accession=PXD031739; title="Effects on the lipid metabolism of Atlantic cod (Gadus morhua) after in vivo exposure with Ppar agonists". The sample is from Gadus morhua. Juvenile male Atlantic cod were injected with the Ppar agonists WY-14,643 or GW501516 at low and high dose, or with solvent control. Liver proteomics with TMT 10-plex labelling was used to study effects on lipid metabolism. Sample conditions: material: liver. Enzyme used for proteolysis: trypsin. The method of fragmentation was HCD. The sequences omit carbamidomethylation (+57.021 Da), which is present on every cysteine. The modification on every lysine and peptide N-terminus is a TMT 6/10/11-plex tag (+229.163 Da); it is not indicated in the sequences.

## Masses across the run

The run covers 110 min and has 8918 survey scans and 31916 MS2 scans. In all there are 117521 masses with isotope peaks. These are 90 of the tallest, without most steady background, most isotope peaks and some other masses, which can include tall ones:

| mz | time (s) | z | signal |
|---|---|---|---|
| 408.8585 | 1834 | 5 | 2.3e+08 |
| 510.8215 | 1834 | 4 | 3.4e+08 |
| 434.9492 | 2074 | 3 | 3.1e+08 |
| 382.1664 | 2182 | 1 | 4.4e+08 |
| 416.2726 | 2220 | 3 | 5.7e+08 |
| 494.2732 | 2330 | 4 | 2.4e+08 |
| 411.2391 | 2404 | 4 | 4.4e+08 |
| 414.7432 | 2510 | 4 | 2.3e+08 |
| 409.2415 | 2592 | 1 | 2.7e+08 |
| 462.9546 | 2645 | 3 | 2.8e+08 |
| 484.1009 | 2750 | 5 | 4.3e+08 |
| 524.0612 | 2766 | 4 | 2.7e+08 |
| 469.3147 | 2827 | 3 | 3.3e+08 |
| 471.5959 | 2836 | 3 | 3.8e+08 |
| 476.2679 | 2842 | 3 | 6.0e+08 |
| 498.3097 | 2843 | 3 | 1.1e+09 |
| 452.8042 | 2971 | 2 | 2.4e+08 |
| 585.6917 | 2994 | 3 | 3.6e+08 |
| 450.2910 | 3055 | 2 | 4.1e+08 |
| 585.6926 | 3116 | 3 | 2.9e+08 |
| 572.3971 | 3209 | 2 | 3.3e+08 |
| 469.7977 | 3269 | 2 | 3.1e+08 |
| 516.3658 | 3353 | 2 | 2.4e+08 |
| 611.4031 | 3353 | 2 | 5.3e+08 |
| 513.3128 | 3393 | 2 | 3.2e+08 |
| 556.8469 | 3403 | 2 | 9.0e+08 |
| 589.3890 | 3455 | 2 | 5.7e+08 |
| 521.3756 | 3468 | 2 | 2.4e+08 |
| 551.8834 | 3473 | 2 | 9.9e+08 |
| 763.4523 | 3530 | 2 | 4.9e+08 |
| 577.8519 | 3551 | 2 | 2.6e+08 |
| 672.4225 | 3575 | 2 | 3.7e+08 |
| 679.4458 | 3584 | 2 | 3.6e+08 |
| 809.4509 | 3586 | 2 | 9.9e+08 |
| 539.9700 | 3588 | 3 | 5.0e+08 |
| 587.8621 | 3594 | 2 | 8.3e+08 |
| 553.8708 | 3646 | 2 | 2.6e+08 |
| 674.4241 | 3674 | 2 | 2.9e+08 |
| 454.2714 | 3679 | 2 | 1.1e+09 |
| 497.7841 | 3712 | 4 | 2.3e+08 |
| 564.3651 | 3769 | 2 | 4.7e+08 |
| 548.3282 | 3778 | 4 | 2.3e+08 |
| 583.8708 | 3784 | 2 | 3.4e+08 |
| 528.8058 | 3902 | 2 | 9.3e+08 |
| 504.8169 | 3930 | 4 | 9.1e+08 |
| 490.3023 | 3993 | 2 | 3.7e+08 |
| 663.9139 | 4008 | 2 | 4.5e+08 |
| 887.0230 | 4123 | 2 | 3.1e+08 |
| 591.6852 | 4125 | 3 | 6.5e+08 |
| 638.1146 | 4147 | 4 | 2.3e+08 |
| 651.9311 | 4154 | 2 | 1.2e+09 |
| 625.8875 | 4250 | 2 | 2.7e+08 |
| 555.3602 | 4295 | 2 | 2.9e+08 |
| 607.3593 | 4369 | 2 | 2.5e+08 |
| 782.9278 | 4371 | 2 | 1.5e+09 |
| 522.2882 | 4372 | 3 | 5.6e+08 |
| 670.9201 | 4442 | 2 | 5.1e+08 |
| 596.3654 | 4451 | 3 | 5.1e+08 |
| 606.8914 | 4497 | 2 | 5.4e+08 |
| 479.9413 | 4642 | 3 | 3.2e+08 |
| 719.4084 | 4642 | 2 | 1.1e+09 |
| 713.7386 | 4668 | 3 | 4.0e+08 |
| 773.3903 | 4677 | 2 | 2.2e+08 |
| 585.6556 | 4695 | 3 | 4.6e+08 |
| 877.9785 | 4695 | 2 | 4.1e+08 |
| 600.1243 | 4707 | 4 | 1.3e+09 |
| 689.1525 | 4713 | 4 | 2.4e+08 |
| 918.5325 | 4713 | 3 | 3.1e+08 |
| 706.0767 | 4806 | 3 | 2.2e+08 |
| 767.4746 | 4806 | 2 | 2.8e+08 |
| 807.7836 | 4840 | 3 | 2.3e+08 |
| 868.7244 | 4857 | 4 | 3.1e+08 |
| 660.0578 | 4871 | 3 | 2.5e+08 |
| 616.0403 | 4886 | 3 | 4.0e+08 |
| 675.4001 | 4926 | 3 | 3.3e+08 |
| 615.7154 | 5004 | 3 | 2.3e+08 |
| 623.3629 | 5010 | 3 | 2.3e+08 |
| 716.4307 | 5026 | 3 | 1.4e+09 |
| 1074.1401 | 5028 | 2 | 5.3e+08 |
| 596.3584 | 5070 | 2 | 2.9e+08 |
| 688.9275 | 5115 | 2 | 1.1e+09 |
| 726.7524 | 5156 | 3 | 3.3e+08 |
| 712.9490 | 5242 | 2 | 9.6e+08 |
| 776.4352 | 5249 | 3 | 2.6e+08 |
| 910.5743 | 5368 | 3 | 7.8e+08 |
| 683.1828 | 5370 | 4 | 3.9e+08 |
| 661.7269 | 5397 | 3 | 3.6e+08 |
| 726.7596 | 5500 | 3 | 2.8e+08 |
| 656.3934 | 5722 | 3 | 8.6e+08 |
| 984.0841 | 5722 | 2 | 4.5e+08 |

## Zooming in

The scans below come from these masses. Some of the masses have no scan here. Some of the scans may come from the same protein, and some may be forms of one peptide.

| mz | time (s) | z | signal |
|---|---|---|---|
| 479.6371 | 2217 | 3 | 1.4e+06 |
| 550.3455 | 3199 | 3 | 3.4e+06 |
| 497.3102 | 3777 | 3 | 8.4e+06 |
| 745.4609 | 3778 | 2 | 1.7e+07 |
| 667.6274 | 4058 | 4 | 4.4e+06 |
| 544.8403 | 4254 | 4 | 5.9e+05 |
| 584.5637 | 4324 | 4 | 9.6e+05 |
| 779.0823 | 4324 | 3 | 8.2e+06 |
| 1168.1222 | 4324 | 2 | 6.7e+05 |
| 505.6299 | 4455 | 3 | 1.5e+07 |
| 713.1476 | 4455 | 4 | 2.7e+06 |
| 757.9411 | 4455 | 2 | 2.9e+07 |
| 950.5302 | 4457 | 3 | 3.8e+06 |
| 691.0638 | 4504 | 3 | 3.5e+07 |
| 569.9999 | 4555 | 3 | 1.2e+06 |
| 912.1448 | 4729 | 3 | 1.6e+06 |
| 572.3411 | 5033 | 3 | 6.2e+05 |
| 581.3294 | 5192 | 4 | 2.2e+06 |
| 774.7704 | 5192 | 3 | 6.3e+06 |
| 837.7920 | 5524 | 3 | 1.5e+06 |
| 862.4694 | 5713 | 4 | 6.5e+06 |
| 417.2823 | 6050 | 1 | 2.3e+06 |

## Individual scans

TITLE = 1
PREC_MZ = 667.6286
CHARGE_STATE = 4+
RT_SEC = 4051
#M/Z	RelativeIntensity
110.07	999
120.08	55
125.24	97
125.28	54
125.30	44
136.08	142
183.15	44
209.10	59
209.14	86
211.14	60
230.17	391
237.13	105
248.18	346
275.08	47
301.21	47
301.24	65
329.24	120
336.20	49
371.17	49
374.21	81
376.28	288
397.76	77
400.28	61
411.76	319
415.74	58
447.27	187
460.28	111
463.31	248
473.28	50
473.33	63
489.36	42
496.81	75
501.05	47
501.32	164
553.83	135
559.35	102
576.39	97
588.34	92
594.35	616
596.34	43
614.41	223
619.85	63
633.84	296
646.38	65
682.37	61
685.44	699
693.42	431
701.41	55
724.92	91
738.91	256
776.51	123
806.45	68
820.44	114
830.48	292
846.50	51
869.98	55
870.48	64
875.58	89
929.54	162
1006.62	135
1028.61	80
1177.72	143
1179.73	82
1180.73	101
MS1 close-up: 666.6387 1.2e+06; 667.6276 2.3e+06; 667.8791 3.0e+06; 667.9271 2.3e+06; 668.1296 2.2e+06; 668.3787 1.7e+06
Peptide: AVTIAHAVNCPLYVVHVMSK
Reliability: high
Alternative assignments: none in contention
Source protein: Dihydropyrimidinase (DPYS, A0A8C5CPM1)
Ions assigned: 376.28 y1 +K, 463.31 y2 +S, 594.35 y3 +M, 693.42 y4 +V, 830.48 y5 +H, 415.74 y5++, 929.54 y6 +V, 1028.61 y7 +V, 596.34 y8++ +Y, 701.41 y10++ +PL, 301.21 b1 +A, 400.28 b2 +V, 501.32 b3 +T, 614.41 b4 +I, 685.44 b5 +A, 411.76 b6++ +H, 447.27 b7++ +A, 496.81 b8++ +V, 553.83 b9++ +N, 633.84 b10++ +C, 682.37 b11++ +P, 738.91 b12++ +L, 820.44 b13++ +Y, 869.98 b14++ +V, 473.33 a3, 183.15 int. PL-CO, 209.10 int. AH, 209.14 int. VH-CO, 211.14 int. PL, 237.13 int. VH, 275.08 int. NC, 336.20 int. VVH, 371.17 int. CPL, 374.21 int. PLY, 473.28 int. PLYV, 110.07 imm. H, 136.08 imm. Y, 230.17 whole tag, 870.48 b14++ isotope

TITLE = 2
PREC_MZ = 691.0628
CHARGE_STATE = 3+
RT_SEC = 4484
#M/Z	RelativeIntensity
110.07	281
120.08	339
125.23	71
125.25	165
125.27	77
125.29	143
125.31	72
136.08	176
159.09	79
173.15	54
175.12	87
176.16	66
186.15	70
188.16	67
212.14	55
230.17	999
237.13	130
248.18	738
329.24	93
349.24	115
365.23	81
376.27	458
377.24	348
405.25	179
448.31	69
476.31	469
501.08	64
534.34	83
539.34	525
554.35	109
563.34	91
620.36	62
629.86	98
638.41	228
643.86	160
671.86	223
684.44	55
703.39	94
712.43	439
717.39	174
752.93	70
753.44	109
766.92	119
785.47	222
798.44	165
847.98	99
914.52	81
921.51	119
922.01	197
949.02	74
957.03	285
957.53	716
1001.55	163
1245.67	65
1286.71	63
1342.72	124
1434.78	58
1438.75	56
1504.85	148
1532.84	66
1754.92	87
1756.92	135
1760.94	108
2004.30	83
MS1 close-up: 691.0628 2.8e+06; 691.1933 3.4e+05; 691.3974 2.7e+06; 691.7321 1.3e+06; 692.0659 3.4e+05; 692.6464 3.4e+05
Peptide: FVPRPPFSEFVYK
Reliability: high
Alternative assignments: none in contention
Source protein: Dihydropyrimidinase (DPYS, A0A8C5CPM1)
Ions assigned: 376.27 y1 +K, 539.34 y2 +Y, 638.41 y3 +V, 785.47 y4 +F, 914.52 y5 +E, 1001.55 y6 +S, 1245.67 y8 +PF, 1342.72 y9 +P, 671.86 y9++, 798.44 y11++ +PR, 847.98 y12++ +V, 377.24 b1 +F, 476.31 b2 +V, 365.23 b4++ +PR, 1286.71 b9, 643.86 b9++, 717.39 b10++ +F, 1532.84 b11 +V, 766.92 b11++, 712.43 b4-NH3, 405.25 b5-NH3++, 349.24 a1, 448.31 a2, 1504.85 a11, 120.08 imm. F, 136.08 imm. Y, 230.17 whole tag

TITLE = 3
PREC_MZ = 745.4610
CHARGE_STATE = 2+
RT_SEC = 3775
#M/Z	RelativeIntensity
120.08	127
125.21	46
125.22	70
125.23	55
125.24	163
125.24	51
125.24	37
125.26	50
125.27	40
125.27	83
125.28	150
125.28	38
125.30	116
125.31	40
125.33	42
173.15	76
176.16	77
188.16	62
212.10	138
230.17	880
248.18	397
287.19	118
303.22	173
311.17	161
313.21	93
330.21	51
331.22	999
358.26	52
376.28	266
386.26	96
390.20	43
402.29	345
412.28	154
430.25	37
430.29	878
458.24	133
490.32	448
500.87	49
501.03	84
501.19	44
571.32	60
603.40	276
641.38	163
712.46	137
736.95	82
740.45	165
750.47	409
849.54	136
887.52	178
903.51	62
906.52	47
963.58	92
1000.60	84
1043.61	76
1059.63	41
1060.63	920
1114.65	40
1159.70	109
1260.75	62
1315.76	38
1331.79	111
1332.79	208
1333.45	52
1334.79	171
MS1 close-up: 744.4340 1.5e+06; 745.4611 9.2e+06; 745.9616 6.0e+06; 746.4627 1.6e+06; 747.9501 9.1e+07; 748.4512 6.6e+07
Peptide: TVPNVFINK
Reliability: high
Alternative assignments: none in contention
Source protein: thioredoxin-disulfide reductase (NADPH) (A0A8C5A2U7)
Ions assigned: 376.28 y1 +K, 490.32 y2 +N, 603.40 y3 +I, 750.47 y4 +F, 849.54 y5 +V, 963.58 y6 +N, 1060.63 y7 +P, 1159.70 y8 +V, 331.22 b1 +T, 430.29 b2 +V, 641.38 b4 +PN, 740.45 b5 +V, 887.52 b6 +F, 1000.60 b7 +I, 1114.65 b8 +N, 358.26 y1-H2O, 1043.61 y7-NH3, 412.28 b2-H2O, 303.22 a1, 402.29 a2, 712.46 a5, 736.95 prec-NH3++, 212.10 int. PN, 311.17 int. VPN, 458.24 int. PNVF, 571.32 int. PNVFI, 120.08 imm. F, 230.17 whole tag

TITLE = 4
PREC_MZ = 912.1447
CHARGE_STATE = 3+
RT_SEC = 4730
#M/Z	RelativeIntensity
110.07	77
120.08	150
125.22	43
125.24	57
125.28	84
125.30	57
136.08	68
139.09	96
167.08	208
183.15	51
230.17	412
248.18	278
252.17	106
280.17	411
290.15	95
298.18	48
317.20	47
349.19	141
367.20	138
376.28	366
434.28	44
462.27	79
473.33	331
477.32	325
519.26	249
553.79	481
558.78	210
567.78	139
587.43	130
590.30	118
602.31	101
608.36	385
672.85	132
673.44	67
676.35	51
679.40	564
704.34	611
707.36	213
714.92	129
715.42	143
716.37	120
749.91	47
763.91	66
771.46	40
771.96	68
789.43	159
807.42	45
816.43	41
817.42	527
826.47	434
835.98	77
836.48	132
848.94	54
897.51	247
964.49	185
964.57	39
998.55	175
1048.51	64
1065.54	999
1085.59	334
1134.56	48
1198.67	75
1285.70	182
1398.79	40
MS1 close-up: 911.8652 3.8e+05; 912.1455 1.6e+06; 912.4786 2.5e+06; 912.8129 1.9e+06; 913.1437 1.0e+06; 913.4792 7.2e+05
Peptide: unassigned

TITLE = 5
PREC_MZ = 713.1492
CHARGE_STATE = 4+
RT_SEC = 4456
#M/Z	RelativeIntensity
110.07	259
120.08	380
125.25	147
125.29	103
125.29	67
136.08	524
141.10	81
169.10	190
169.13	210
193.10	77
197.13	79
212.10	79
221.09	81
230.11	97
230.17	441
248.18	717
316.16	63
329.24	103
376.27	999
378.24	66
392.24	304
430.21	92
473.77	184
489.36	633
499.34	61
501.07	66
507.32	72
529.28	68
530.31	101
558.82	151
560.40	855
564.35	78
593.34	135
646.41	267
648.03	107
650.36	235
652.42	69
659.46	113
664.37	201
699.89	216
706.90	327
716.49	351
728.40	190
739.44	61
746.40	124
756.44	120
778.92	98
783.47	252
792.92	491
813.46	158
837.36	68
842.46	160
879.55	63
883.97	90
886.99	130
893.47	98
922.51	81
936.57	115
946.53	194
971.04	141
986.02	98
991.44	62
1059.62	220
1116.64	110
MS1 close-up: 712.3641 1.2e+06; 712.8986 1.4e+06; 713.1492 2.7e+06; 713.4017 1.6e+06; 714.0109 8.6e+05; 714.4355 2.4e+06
Peptide: VIGFHYLGPNAGEVTQGYGVAIK via the M+1 peak
Reliability: high
Alternative assignments: none in contention
Source protein: thioredoxin-disulfide reductase (NADPH) (A0A8C5A2U7)
Ions assigned: 376.27 y1 +K, 489.36 y2 +I, 560.40 y3 +A, 659.46 y4 +V, 716.49 y5 +G, 879.55 y6 +Y, 936.57 y7 +G, 329.24 b1 +V, 499.34 b3 +IG, 646.41 b4 +F, 783.47 b5 +H, 392.24 b5++, 946.53 b6 +Y, 473.77 b6++, 1059.62 b7 +L, 530.31 b7++, 1116.64 b8 +G, 558.82 b8++, 664.37 b10++ +PN, 699.89 b11++ +A, 728.40 b12++ +G, 792.92 b13++ +E, 842.46 b14++ +V, 883.97 b15-H2O++, 193.10 int. GY-CO, 212.10 int. PN, 221.09 int. GY, 230.11 int. TQ, 110.07 imm. H, 120.08 imm. F, 136.08 imm. Y, 230.17 whole tag

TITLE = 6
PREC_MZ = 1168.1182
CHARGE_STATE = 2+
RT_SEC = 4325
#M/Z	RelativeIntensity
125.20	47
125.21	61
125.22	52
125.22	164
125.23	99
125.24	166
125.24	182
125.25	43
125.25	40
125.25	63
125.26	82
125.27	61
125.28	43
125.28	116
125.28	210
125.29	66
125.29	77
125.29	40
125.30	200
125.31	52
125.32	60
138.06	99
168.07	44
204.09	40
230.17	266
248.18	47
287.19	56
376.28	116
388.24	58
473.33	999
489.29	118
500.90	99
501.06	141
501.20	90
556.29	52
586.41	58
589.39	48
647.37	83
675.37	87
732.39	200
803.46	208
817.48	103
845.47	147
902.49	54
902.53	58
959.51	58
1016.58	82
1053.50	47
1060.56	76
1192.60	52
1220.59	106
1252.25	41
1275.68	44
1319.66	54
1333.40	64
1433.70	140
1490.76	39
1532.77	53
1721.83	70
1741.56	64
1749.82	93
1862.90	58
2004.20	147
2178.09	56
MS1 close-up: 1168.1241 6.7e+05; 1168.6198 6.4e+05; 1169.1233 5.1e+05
Peptide: GTTWGLGGTCVNVGCIPK
Reliability: high
Alternative assignments: none in contention
Source protein: thioredoxin-disulfide reductase (NADPH) (A0A8C5A2U7)
Ions assigned: 376.28 y1 +K, 473.33 y2 +P, 586.41 y3 +I, 803.46 y5 +GC, 902.53 y6 +V, 1016.58 y7 +N, 1275.68 y9 +CV, 1490.76 y12 +GGT, 287.19 b1 +G, 388.24 b2 +T, 489.29 b3 +T, 675.37 b4 +W, 732.39 b5 +G, 845.47 b6 +L, 902.49 b7 +G, 959.51 b8 +G, 1060.56 b9 +T, 1220.59 b10 +C, 1319.66 b11 +V, 1433.70 b12 +N, 1532.77 b13 +V, 1749.82 b15 +GC, 1862.90 b16 +I, 647.37 a4, 817.48 a6, 1192.60 a10, 1721.83 a15, 230.17 whole tag

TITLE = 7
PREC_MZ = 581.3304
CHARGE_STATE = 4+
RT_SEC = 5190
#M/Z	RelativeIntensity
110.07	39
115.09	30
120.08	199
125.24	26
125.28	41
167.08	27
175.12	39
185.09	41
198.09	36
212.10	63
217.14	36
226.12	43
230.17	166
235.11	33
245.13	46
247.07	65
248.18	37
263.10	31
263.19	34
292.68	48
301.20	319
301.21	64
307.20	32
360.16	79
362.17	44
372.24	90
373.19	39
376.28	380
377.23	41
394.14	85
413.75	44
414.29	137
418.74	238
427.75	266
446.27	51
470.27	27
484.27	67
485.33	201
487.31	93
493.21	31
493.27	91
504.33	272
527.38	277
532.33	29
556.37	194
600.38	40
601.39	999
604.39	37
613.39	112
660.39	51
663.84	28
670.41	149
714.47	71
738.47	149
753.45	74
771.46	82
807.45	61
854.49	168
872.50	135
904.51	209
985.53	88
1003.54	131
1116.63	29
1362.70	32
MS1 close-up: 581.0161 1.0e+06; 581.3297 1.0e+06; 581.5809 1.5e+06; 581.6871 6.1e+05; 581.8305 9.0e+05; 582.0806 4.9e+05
Peptide: AALAGGTTMIMDFVIPQK
Reliability: high
Alternative assignments: none in contention
Source protein: Dihydropyrimidinase (DPYS, A0A8C5CPM1)
Ions assigned: 376.28 y1 +K, 504.33 y2 +Q, 601.39 y3 +P, 301.20 y3++, 714.47 y4 +I, 660.39 y9++, 301.21 b1 +A, 372.24 b2 +A, 485.33 b3 +L, 556.37 b4 +A, 613.39 b5 +G, 670.41 b6 +G, 771.46 b7 +T, 872.50 b8 +T, 1003.54 b9 +M, 1116.63 b10 +I, 1362.70 b12 +MD, 487.31 y2-NH3, 292.68 y3-NH3++, 753.45 b7-H2O, 854.49 b8-H2O, 985.53 b9-H2O, 217.14 int. MI-CO, 226.12 int. PQ, 235.11 int. DF-CO, 245.13 int. MI, 247.07 int. MD, 263.10 int. DF, 360.16 int. IMD, 362.17 int. DFV, 394.14 int. MDF, 493.21 int. MDFV, 120.08 imm. F, 230.17 whole tag
Further peaks fit a co-eluting peptide: ALIPNVPFQMLLR/3 at m/z 581.02, with 175.12 y1, 414.29 b2, 527.38 b3, 532.33 y4, 738.47 b5, 807.45 y6, 904.51 y7

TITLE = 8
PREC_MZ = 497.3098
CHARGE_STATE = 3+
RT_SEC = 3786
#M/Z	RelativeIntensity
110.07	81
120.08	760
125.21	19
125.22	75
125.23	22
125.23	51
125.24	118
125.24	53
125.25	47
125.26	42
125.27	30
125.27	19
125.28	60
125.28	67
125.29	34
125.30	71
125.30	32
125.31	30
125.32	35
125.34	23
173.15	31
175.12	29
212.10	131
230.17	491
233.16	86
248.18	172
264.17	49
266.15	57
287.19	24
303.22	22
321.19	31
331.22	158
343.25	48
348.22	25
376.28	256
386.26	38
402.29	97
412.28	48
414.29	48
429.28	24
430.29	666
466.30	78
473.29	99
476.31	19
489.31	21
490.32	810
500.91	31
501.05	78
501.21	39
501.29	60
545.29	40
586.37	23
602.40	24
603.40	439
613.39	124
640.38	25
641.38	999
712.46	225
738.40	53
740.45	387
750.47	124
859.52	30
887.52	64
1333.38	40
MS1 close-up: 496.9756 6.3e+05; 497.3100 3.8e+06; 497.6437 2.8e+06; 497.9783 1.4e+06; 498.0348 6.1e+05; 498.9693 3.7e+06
The same neutral mass as scan 3, in a different charge state and at about the same time. Shared peaks include scan 3's b2, b4, b5, b6, y1, y2, y3 and y4.
Peptide: TVPNVFINK
Reliability: high
Alternative assignments: none in contention
Source protein: thioredoxin-disulfide reductase (NADPH) (A0A8C5A2U7)
Ions assigned: 376.28 y1 +K, 490.32 y2 +N, 603.40 y3 +I, 750.47 y4 +F, 331.22 b1 +T, 430.29 b2 +V, 641.38 b4 +PN, 740.45 b5 +V, 887.52 b6 +F, 473.29 y2-NH3, 586.37 y3-NH3, 412.28 b2-H2O, 303.22 a1, 402.29 a2, 613.39 a4, 712.46 a5, 859.52 a6, 212.10 int. PN, 120.08 imm. F, 230.17 whole tag

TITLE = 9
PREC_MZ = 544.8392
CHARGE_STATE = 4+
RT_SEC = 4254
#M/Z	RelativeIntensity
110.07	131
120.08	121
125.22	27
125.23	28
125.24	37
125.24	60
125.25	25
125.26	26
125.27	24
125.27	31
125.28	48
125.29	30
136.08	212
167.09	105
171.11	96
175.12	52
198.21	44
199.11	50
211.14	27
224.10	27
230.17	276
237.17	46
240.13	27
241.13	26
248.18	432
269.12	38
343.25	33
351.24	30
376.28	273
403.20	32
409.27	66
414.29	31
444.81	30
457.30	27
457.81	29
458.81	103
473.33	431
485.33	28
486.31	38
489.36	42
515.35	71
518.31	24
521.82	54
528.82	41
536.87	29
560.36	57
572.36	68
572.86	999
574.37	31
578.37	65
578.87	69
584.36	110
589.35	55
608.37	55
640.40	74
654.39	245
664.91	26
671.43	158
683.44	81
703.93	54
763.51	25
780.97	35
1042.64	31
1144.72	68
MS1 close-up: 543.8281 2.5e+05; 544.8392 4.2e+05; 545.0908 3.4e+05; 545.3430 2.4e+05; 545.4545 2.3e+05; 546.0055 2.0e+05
Peptide: KVMVLDYVVPTPK
Reliability: high
Alternative assignments: none in contention
Source protein: thioredoxin-disulfide reductase (NADPH) (A0A8C5A2U7)
Ions assigned: 376.28 y1 +K, 473.33 y2 +P, 237.17 y2++, 574.37 y3 +T, 671.43 y4 +P, 409.27 b3++ +KVM, 458.81 b4++ +V, 515.35 b5++ +L, 1144.72 b6 +D, 572.86 b6++, 654.39 b7++ +Y, 703.93 b8++ +V, 171.11 int. PT-CO, 199.11 int. PT, 136.08 imm. Y, 230.17 whole tag

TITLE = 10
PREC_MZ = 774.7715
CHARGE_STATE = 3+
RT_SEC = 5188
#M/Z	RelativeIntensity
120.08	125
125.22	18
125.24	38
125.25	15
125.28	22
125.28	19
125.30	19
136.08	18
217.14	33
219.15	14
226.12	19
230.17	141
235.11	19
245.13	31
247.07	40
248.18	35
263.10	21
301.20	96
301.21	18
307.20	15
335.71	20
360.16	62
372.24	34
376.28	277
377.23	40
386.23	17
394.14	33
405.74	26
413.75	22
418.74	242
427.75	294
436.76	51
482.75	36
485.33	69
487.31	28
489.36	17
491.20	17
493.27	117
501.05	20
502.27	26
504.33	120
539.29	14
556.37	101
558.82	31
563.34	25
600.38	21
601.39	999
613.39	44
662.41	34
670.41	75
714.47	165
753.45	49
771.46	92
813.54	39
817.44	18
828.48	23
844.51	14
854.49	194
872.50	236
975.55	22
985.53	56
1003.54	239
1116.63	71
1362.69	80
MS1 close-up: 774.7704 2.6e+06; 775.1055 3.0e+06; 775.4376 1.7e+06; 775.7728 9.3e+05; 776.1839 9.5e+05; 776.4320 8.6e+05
Same neutral mass as scan 7, in a different charge state and at about the same time. Recurring here: that scan's b9, b10, b12, y1, y2, y3, y3++ and y4.
Peptide: AALAGGTTMIMDFVIPQK
Reliability: high
Alternative assignments: none in contention
Source protein: Dihydropyrimidinase (DPYS, A0A8C5CPM1)
Ions assigned: 376.28 y1 +K, 504.33 y2 +Q, 601.39 y3 +P, 301.20 y3++, 714.47 y4 +I, 813.54 y5 +V, 301.21 b1 +A, 372.24 b2 +A, 485.33 b3 +L, 556.37 b4 +A, 613.39 b5 +G, 670.41 b6 +G, 771.46 b7 +T, 872.50 b8 +T, 1003.54 b9 +M, 1116.63 b10 +I, 1362.69 b12 +MD, 487.31 y2-NH3, 753.45 b7-H2O, 854.49 b8-H2O, 985.53 b9-H2O, 844.51 a8, 975.55 a9, 217.14 int. MI-CO, 226.12 int. PQ, 235.11 int. DF-CO, 245.13 int. MI, 247.07 int. MD, 263.10 int. DF, 360.16 int. IMD, 394.14 int. MDF, 491.20 int. MIMD, 120.08 imm. F, 230.17 whole tag

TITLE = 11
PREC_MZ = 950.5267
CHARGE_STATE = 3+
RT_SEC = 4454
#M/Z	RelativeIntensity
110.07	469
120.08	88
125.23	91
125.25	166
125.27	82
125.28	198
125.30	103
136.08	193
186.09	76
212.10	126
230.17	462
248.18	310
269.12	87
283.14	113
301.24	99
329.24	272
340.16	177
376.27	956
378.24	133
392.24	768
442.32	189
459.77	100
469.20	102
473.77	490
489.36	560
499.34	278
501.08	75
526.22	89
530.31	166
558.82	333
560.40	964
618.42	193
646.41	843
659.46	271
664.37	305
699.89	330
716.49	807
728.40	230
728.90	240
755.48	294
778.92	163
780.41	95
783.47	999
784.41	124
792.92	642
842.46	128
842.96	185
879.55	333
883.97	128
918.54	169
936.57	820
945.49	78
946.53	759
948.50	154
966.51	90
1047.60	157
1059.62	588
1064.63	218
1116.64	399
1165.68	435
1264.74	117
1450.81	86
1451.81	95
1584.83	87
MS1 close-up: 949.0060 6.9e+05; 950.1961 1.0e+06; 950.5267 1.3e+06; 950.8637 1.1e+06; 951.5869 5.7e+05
Peptide: VIGFHYLGPNAGEVTQGYGVAIK via the M+1 peak
Reliability: high
Alternative assignments: none in contention
Source protein: thioredoxin-disulfide reductase (NADPH) (A0A8C5A2U7)
Ions assigned: 376.27 y1 +K, 489.36 y2 +I, 560.40 y3 +A, 659.46 y4 +V, 716.49 y5 +G, 879.55 y6 +Y, 936.57 y7 +G, 1064.63 y8 +Q, 1165.68 y9 +T, 1264.74 y10 +V, 1450.81 y12 +GE, 329.24 b1 +V, 442.32 b2 +I, 499.34 b3 +G, 646.41 b4 +F, 783.47 b5 +H, 392.24 b5++, 946.53 b6 +Y, 473.77 b6++, 1059.62 b7 +L, 530.31 b7++, 1116.64 b8 +G, 558.82 b8++, 664.37 b10++ +PN, 699.89 b11++ +A, 728.40 b12++ +G, 1584.83 b13 +E, 792.92 b13++, 842.46 b14++ +V, 1047.60 y8-NH3, 784.41 b13-NH3++, 883.97 b15-H2O++, 948.50 b16-NH3++, 301.24 a1, 618.42 a4, 755.48 a5, 918.54 a6, 186.09 int. NA, 212.10 int. PN, 269.12 int. GPN, 283.14 int. PNA, 340.16 int. GPNA, 469.20 int. PNAGE, 110.07 imm. H, 120.08 imm. F, 136.08 imm. Y, 230.17 whole tag, 728.90 b12++ isotope, 842.96 b14++ isotope, 1451.81 y12 isotope

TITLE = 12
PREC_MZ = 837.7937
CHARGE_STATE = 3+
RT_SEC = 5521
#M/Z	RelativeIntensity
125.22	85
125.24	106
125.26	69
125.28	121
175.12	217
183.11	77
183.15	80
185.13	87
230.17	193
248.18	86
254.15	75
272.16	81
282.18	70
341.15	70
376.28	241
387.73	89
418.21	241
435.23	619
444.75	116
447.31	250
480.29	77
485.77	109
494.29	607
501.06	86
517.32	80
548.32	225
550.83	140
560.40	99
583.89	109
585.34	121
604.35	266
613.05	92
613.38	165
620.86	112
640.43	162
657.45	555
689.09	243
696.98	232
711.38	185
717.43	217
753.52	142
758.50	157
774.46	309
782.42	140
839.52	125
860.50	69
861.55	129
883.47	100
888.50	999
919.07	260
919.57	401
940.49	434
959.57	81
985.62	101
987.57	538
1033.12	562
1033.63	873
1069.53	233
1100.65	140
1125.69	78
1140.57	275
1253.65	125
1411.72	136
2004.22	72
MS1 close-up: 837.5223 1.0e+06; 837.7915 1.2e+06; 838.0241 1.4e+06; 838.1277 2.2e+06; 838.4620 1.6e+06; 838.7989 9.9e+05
Peptide: SLSSLGNVISALAEGTAYIPYR
Reliability: high
Alternative assignments: none in contention
Source protein: Kinesin motor domain-containing protein (A0A8C5BE21)
Ions assigned: 175.12 y1 +R, 435.23 y3 +PY, 548.32 y4 +I, 711.38 y5 +Y, 782.42 y6 +A, 883.47 y7 +T, 940.49 y8 +G, 1069.53 y9 +E, 1140.57 y10 +A, 1253.65 y11 +L, 1411.72 y13 +SA, 517.32 b3 +SLS, 604.35 b4 +S, 717.43 b5 +L, 774.46 b6 +G, 888.50 b7 +N, 987.57 b8 +V, 1100.65 b9 +I, 418.21 y3-NH3, 860.50 a7, 959.57 a8, 185.13 int. AL, 254.15 int. ISA-H2O, 272.16 int. ISA, 230.17 whole tag

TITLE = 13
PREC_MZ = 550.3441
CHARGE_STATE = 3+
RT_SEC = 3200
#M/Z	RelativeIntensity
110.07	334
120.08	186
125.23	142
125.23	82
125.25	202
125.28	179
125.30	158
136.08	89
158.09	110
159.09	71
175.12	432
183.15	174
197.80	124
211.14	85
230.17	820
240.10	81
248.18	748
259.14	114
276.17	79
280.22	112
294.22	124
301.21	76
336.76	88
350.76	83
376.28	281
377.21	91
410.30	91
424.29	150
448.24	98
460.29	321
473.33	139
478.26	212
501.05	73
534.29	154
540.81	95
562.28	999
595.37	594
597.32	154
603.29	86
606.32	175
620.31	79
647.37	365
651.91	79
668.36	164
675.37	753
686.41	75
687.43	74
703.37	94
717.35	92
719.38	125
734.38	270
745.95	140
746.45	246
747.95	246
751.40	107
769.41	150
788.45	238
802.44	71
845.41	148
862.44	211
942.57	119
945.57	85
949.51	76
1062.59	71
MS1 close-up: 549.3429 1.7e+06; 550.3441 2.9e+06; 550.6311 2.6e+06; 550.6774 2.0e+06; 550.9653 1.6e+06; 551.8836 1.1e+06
Peptide: KLFVQDLATR
Reliability: high
Alternative assignments: none in contention
Source protein: Kinesin motor domain-containing protein (A0A8C5BE21)
Ions assigned: 175.12 y1 +R, 276.17 y2 +T, 460.29 y4 +LA, 703.37 y6 +QD, 802.44 y7 +V, 949.51 y8 +F, 1062.59 y9 +L, 294.22 b1++ +K, 350.76 b2++ +L, 424.29 b3++ +F, 595.37 b6++ +VQD, 651.91 b7++ +L, 687.43 b8++ +A, 158.09 y1-NH3, 259.14 y2-NH3, 120.08 imm. F, 230.17 whole tag

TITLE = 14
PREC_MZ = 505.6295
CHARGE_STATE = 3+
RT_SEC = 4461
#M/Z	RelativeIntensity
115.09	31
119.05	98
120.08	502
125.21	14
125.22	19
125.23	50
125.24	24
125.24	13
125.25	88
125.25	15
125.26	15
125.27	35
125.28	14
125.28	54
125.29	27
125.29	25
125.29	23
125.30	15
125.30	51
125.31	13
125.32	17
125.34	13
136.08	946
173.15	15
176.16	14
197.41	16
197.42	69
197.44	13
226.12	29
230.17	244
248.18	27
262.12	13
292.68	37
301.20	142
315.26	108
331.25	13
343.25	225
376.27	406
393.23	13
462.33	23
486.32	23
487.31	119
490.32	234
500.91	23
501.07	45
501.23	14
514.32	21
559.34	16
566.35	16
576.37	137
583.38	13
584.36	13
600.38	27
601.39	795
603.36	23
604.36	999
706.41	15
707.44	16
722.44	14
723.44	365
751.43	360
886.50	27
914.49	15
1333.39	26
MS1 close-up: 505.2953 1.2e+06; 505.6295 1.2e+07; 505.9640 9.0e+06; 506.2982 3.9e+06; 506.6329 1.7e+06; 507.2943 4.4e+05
Peptide: IFNFYPQK
Reliability: high
Alternative assignments: none in contention
Source protein: Dihydropyrimidinase (DPYS, A0A8C5CPM1)
Ions assigned: 376.27 y1 +K, 601.39 y3 +PQ, 301.20 y3++, 343.25 b1 +I, 490.32 b2 +F, 604.36 b3 +N, 751.43 b4 +F, 914.49 b5 +Y, 486.32 y2-H2O, 487.31 y2-NH3, 583.38 y3-H2O, 584.36 y3-NH3, 292.68 y3-NH3++, 315.26 a1, 462.33 a2, 576.37 a3, 723.44 a4, 886.50 a5, 226.12 int. PQ, 262.12 int. FN, 120.08 imm. F, 136.08 imm. Y, 230.17 whole tag

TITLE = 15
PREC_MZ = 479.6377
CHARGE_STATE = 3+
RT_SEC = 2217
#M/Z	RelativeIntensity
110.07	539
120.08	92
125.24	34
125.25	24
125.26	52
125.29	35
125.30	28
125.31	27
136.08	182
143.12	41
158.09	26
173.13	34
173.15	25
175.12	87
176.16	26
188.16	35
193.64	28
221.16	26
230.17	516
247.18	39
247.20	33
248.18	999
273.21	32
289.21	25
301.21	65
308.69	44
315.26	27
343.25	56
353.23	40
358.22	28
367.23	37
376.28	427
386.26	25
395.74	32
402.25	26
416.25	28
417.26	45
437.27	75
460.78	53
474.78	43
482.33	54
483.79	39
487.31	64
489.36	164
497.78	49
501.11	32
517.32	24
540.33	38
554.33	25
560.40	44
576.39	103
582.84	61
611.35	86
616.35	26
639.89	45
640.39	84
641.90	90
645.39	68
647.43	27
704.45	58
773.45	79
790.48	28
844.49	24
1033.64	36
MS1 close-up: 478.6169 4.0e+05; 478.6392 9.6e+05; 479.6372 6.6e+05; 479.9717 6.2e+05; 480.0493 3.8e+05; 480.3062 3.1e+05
Peptide: RLYAGASLK
Reliability: high
Alternative assignments: none in contention
Source protein: thioredoxin-disulfide reductase (NADPH) (A0A8C5A2U7)
Ions assigned: 376.28 y1 +K, 489.36 y2 +L, 576.39 y3 +S, 647.43 y4 +A, 704.45 y5 +G, 193.64 b1++ +R, 367.23 b4++ +LYA, 790.48 b5 +G, 395.74 b5++, 474.78 b7++ +AS, 482.33 b2-NH3, 645.39 b3-NH3, 773.45 b5-NH3, 844.49 b6-NH3, 136.08 imm. Y, 230.17 whole tag

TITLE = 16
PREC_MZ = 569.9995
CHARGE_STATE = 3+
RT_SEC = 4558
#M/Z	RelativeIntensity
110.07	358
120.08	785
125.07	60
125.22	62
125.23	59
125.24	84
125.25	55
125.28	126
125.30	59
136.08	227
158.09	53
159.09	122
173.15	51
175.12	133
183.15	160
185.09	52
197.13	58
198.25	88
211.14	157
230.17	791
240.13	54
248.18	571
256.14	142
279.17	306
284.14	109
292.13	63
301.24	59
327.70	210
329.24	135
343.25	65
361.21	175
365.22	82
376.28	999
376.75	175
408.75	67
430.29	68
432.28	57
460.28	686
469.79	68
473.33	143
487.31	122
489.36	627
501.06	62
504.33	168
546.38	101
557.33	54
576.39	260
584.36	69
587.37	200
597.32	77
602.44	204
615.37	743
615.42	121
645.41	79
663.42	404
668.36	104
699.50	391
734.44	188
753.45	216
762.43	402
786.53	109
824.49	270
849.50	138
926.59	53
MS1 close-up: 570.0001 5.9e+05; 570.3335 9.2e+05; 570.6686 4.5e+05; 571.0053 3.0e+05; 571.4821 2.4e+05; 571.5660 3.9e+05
Peptide: VTGQFPWSSLK
Reliability: high
Alternative assignments: none in contention
Source protein: Sorting and assembly machinery component 50 homolog, like (samm50l, A0A8C4Z176)
Ions assigned: 376.28 y1 +K, 489.36 y2 +L, 576.39 y3 +S, 663.42 y4 +S, 849.50 y5 +W, 329.24 b1 +V, 430.29 b2 +T, 487.31 b3 +G, 615.37 b4 +Q, 762.43 b5 +F, 645.41 y4-H2O, 301.24 a1, 587.37 a4, 734.44 a5, 120.08 imm. F, 159.09 imm. W, 230.17 whole tag
Further peaks fit a co-eluting peptide: MVPPVAVSPLIK/3 at m/z 570.36, with 460.28 b2, 557.33 b3, 602.44 y3, 699.50 y4, 753.45 b5, 786.53 y5, 824.49 b6

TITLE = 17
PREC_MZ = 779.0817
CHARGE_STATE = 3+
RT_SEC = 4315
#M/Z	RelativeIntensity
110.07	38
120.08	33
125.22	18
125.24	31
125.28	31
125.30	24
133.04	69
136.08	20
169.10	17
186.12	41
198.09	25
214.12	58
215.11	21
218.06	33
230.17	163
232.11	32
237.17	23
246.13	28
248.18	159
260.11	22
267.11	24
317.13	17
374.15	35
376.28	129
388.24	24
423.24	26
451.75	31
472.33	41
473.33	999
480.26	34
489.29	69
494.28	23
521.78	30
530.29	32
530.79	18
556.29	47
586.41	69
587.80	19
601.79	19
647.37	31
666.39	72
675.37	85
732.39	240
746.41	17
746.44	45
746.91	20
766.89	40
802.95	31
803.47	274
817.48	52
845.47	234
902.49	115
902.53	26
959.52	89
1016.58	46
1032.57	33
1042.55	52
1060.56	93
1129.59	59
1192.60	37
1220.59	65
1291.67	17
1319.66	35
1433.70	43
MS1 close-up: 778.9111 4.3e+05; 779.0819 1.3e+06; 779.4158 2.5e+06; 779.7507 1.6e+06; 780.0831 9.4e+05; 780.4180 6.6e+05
Same neutral mass as scan 6, at another charge and at about the same time. Shared peaks include that scan's b11, b12, y1, y2, y3, y5, y6 and y7.
Peptide: GTTWGLGGTCVNVGCIPK
Reliability: high
Alternative assignments: none in contention
Source protein: thioredoxin-disulfide reductase (NADPH) (A0A8C5A2U7)
Ions assigned: 376.28 y1 +K, 473.33 y2 +P, 237.17 y2++, 586.41 y3 +I, 746.44 y4 +C, 803.47 y5 +G, 902.53 y6 +V, 1016.58 y7 +N, 388.24 b2 +GT, 489.29 b3 +T, 675.37 b4 +W, 732.39 b5 +G, 845.47 b6 +L, 902.49 b7 +G, 959.52 b8 +G, 1060.56 b9 +T, 1220.59 b10 +C, 1319.66 b11 +V, 1433.70 b12 +N, 1042.55 b9-H2O, 647.37 a4, 817.48 a6, 1032.57 a9, 1192.60 a10, 1291.67 a11, 186.12 int. VN-CO, 214.12 int. VN, 218.06 int. GC, 232.11 int. CV-CO, 260.11 int. CV, 317.13 int. VGC, 374.15 int. CVN, 133.04 imm. C(cam), 230.17 whole tag

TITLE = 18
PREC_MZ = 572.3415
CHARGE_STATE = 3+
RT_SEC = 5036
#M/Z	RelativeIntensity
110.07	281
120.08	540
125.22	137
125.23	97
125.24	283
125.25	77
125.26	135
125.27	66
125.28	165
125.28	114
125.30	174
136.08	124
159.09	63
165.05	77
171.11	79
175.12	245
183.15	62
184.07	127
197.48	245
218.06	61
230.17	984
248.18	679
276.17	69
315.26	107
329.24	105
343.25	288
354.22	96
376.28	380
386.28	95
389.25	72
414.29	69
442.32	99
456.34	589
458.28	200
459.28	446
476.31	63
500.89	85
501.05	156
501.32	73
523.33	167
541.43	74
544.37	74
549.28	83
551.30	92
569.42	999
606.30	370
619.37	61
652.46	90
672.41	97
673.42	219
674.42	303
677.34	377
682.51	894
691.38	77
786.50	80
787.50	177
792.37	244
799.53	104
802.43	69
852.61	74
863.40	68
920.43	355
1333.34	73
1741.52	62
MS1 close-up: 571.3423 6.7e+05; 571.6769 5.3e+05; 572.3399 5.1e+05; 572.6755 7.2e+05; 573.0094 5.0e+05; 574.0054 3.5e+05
Peptide: ILLLLGADAGCITR
Reliability: medium
Alternative assignments: none in contention
Ions assigned: 175.12 y1 +R, 276.17 y2 +T, 389.25 y3 +I, 549.28 y4 +C, 606.30 y5 +G, 677.34 y6 +A, 792.37 y7 +D, 863.40 y8 +A, 920.43 y9 +G, 343.25 b1 +I, 456.34 b2 +L, 569.42 b3 +L, 682.51 b4 +L, 852.61 b6 +LG, 315.26 a1, 541.43 a3, 230.17 whole tag

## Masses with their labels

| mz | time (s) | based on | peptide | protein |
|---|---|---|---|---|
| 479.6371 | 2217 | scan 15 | RLYAGASLK | thioredoxin-disulfide reductase (NADPH) (A0A8C5A2U7) |
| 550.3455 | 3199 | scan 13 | KLFVQDLATR | Kinesin motor domain-containing protein (A0A8C5BE21) |
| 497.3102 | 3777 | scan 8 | TVPNVFINK | thioredoxin-disulfide reductase (NADPH) (A0A8C5A2U7) |
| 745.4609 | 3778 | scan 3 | TVPNVFINK | thioredoxin-disulfide reductase (NADPH) (A0A8C5A2U7) |
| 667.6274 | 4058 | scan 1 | AVTIAHAVNCPLYVVHVMSK | DPYS |
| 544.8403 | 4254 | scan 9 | KVMVLDYVVPTPK | thioredoxin-disulfide reductase (NADPH) (A0A8C5A2U7) |
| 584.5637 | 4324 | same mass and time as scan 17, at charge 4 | GTTWGLGGTCVNVGCIPK | thioredoxin-disulfide reductase (NADPH) (A0A8C5A2U7) |
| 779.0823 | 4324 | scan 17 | GTTWGLGGTCVNVGCIPK | thioredoxin-disulfide reductase (NADPH) (A0A8C5A2U7) |
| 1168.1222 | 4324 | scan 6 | GTTWGLGGTCVNVGCIPK | thioredoxin-disulfide reductase (NADPH) (A0A8C5A2U7) |
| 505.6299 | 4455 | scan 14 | IFNFYPQK | DPYS |
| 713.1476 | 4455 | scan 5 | VIGFHYLGPNAGEVTQGYGVAIK via the M+1 peak | thioredoxin-disulfide reductase (NADPH) (A0A8C5A2U7) |
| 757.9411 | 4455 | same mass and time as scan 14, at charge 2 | IFNFYPQK | DPYS |
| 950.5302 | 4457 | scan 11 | VIGFHYLGPNAGEVTQGYGVAIK via the M+1 peak | thioredoxin-disulfide reductase (NADPH) (A0A8C5A2U7) |
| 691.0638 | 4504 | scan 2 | FVPRPPFSEFVYK | DPYS |
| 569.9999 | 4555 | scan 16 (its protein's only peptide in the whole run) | VTGQFPWSSLK | samm50l (rests on one peptide) |
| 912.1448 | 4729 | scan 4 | not assigned | - |
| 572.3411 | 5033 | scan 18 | ILLLLGADAGCITR (uncertain) | - |
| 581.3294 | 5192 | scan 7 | AALAGGTTMIMDFVIPQK | DPYS |
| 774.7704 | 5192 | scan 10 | AALAGGTTMIMDFVIPQK | DPYS |
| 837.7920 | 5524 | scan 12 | SLSSLGNVISALAEGTAYIPYR | Kinesin motor domain-containing protein (A0A8C5BE21) |
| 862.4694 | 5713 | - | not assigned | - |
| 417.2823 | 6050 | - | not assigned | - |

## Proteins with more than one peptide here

- Scans 1, 2, 7, 10 and 14: 4 peptides of Dihydropyrimidinase (DPYS, A0A8C5CPM1). These scans cover residues 85-102, 229-248, 381-388 and 458-470 of its 544 residues.
- Scans 3, 5, 6, 8, 9, 11, 15 and 17: 5 peptides of thioredoxin-disulfide reductase (NADPH) (A0A8C5A2U7). These scans cover residues 77-85, 140-170, 459-467 and 538-560 of its 641 residues.
- Scans 12 and 13: 2 peptides of Kinesin motor domain-containing protein (A0A8C5BE21). These scans cover residues 258-279 and 866-875 of its 1030 residues.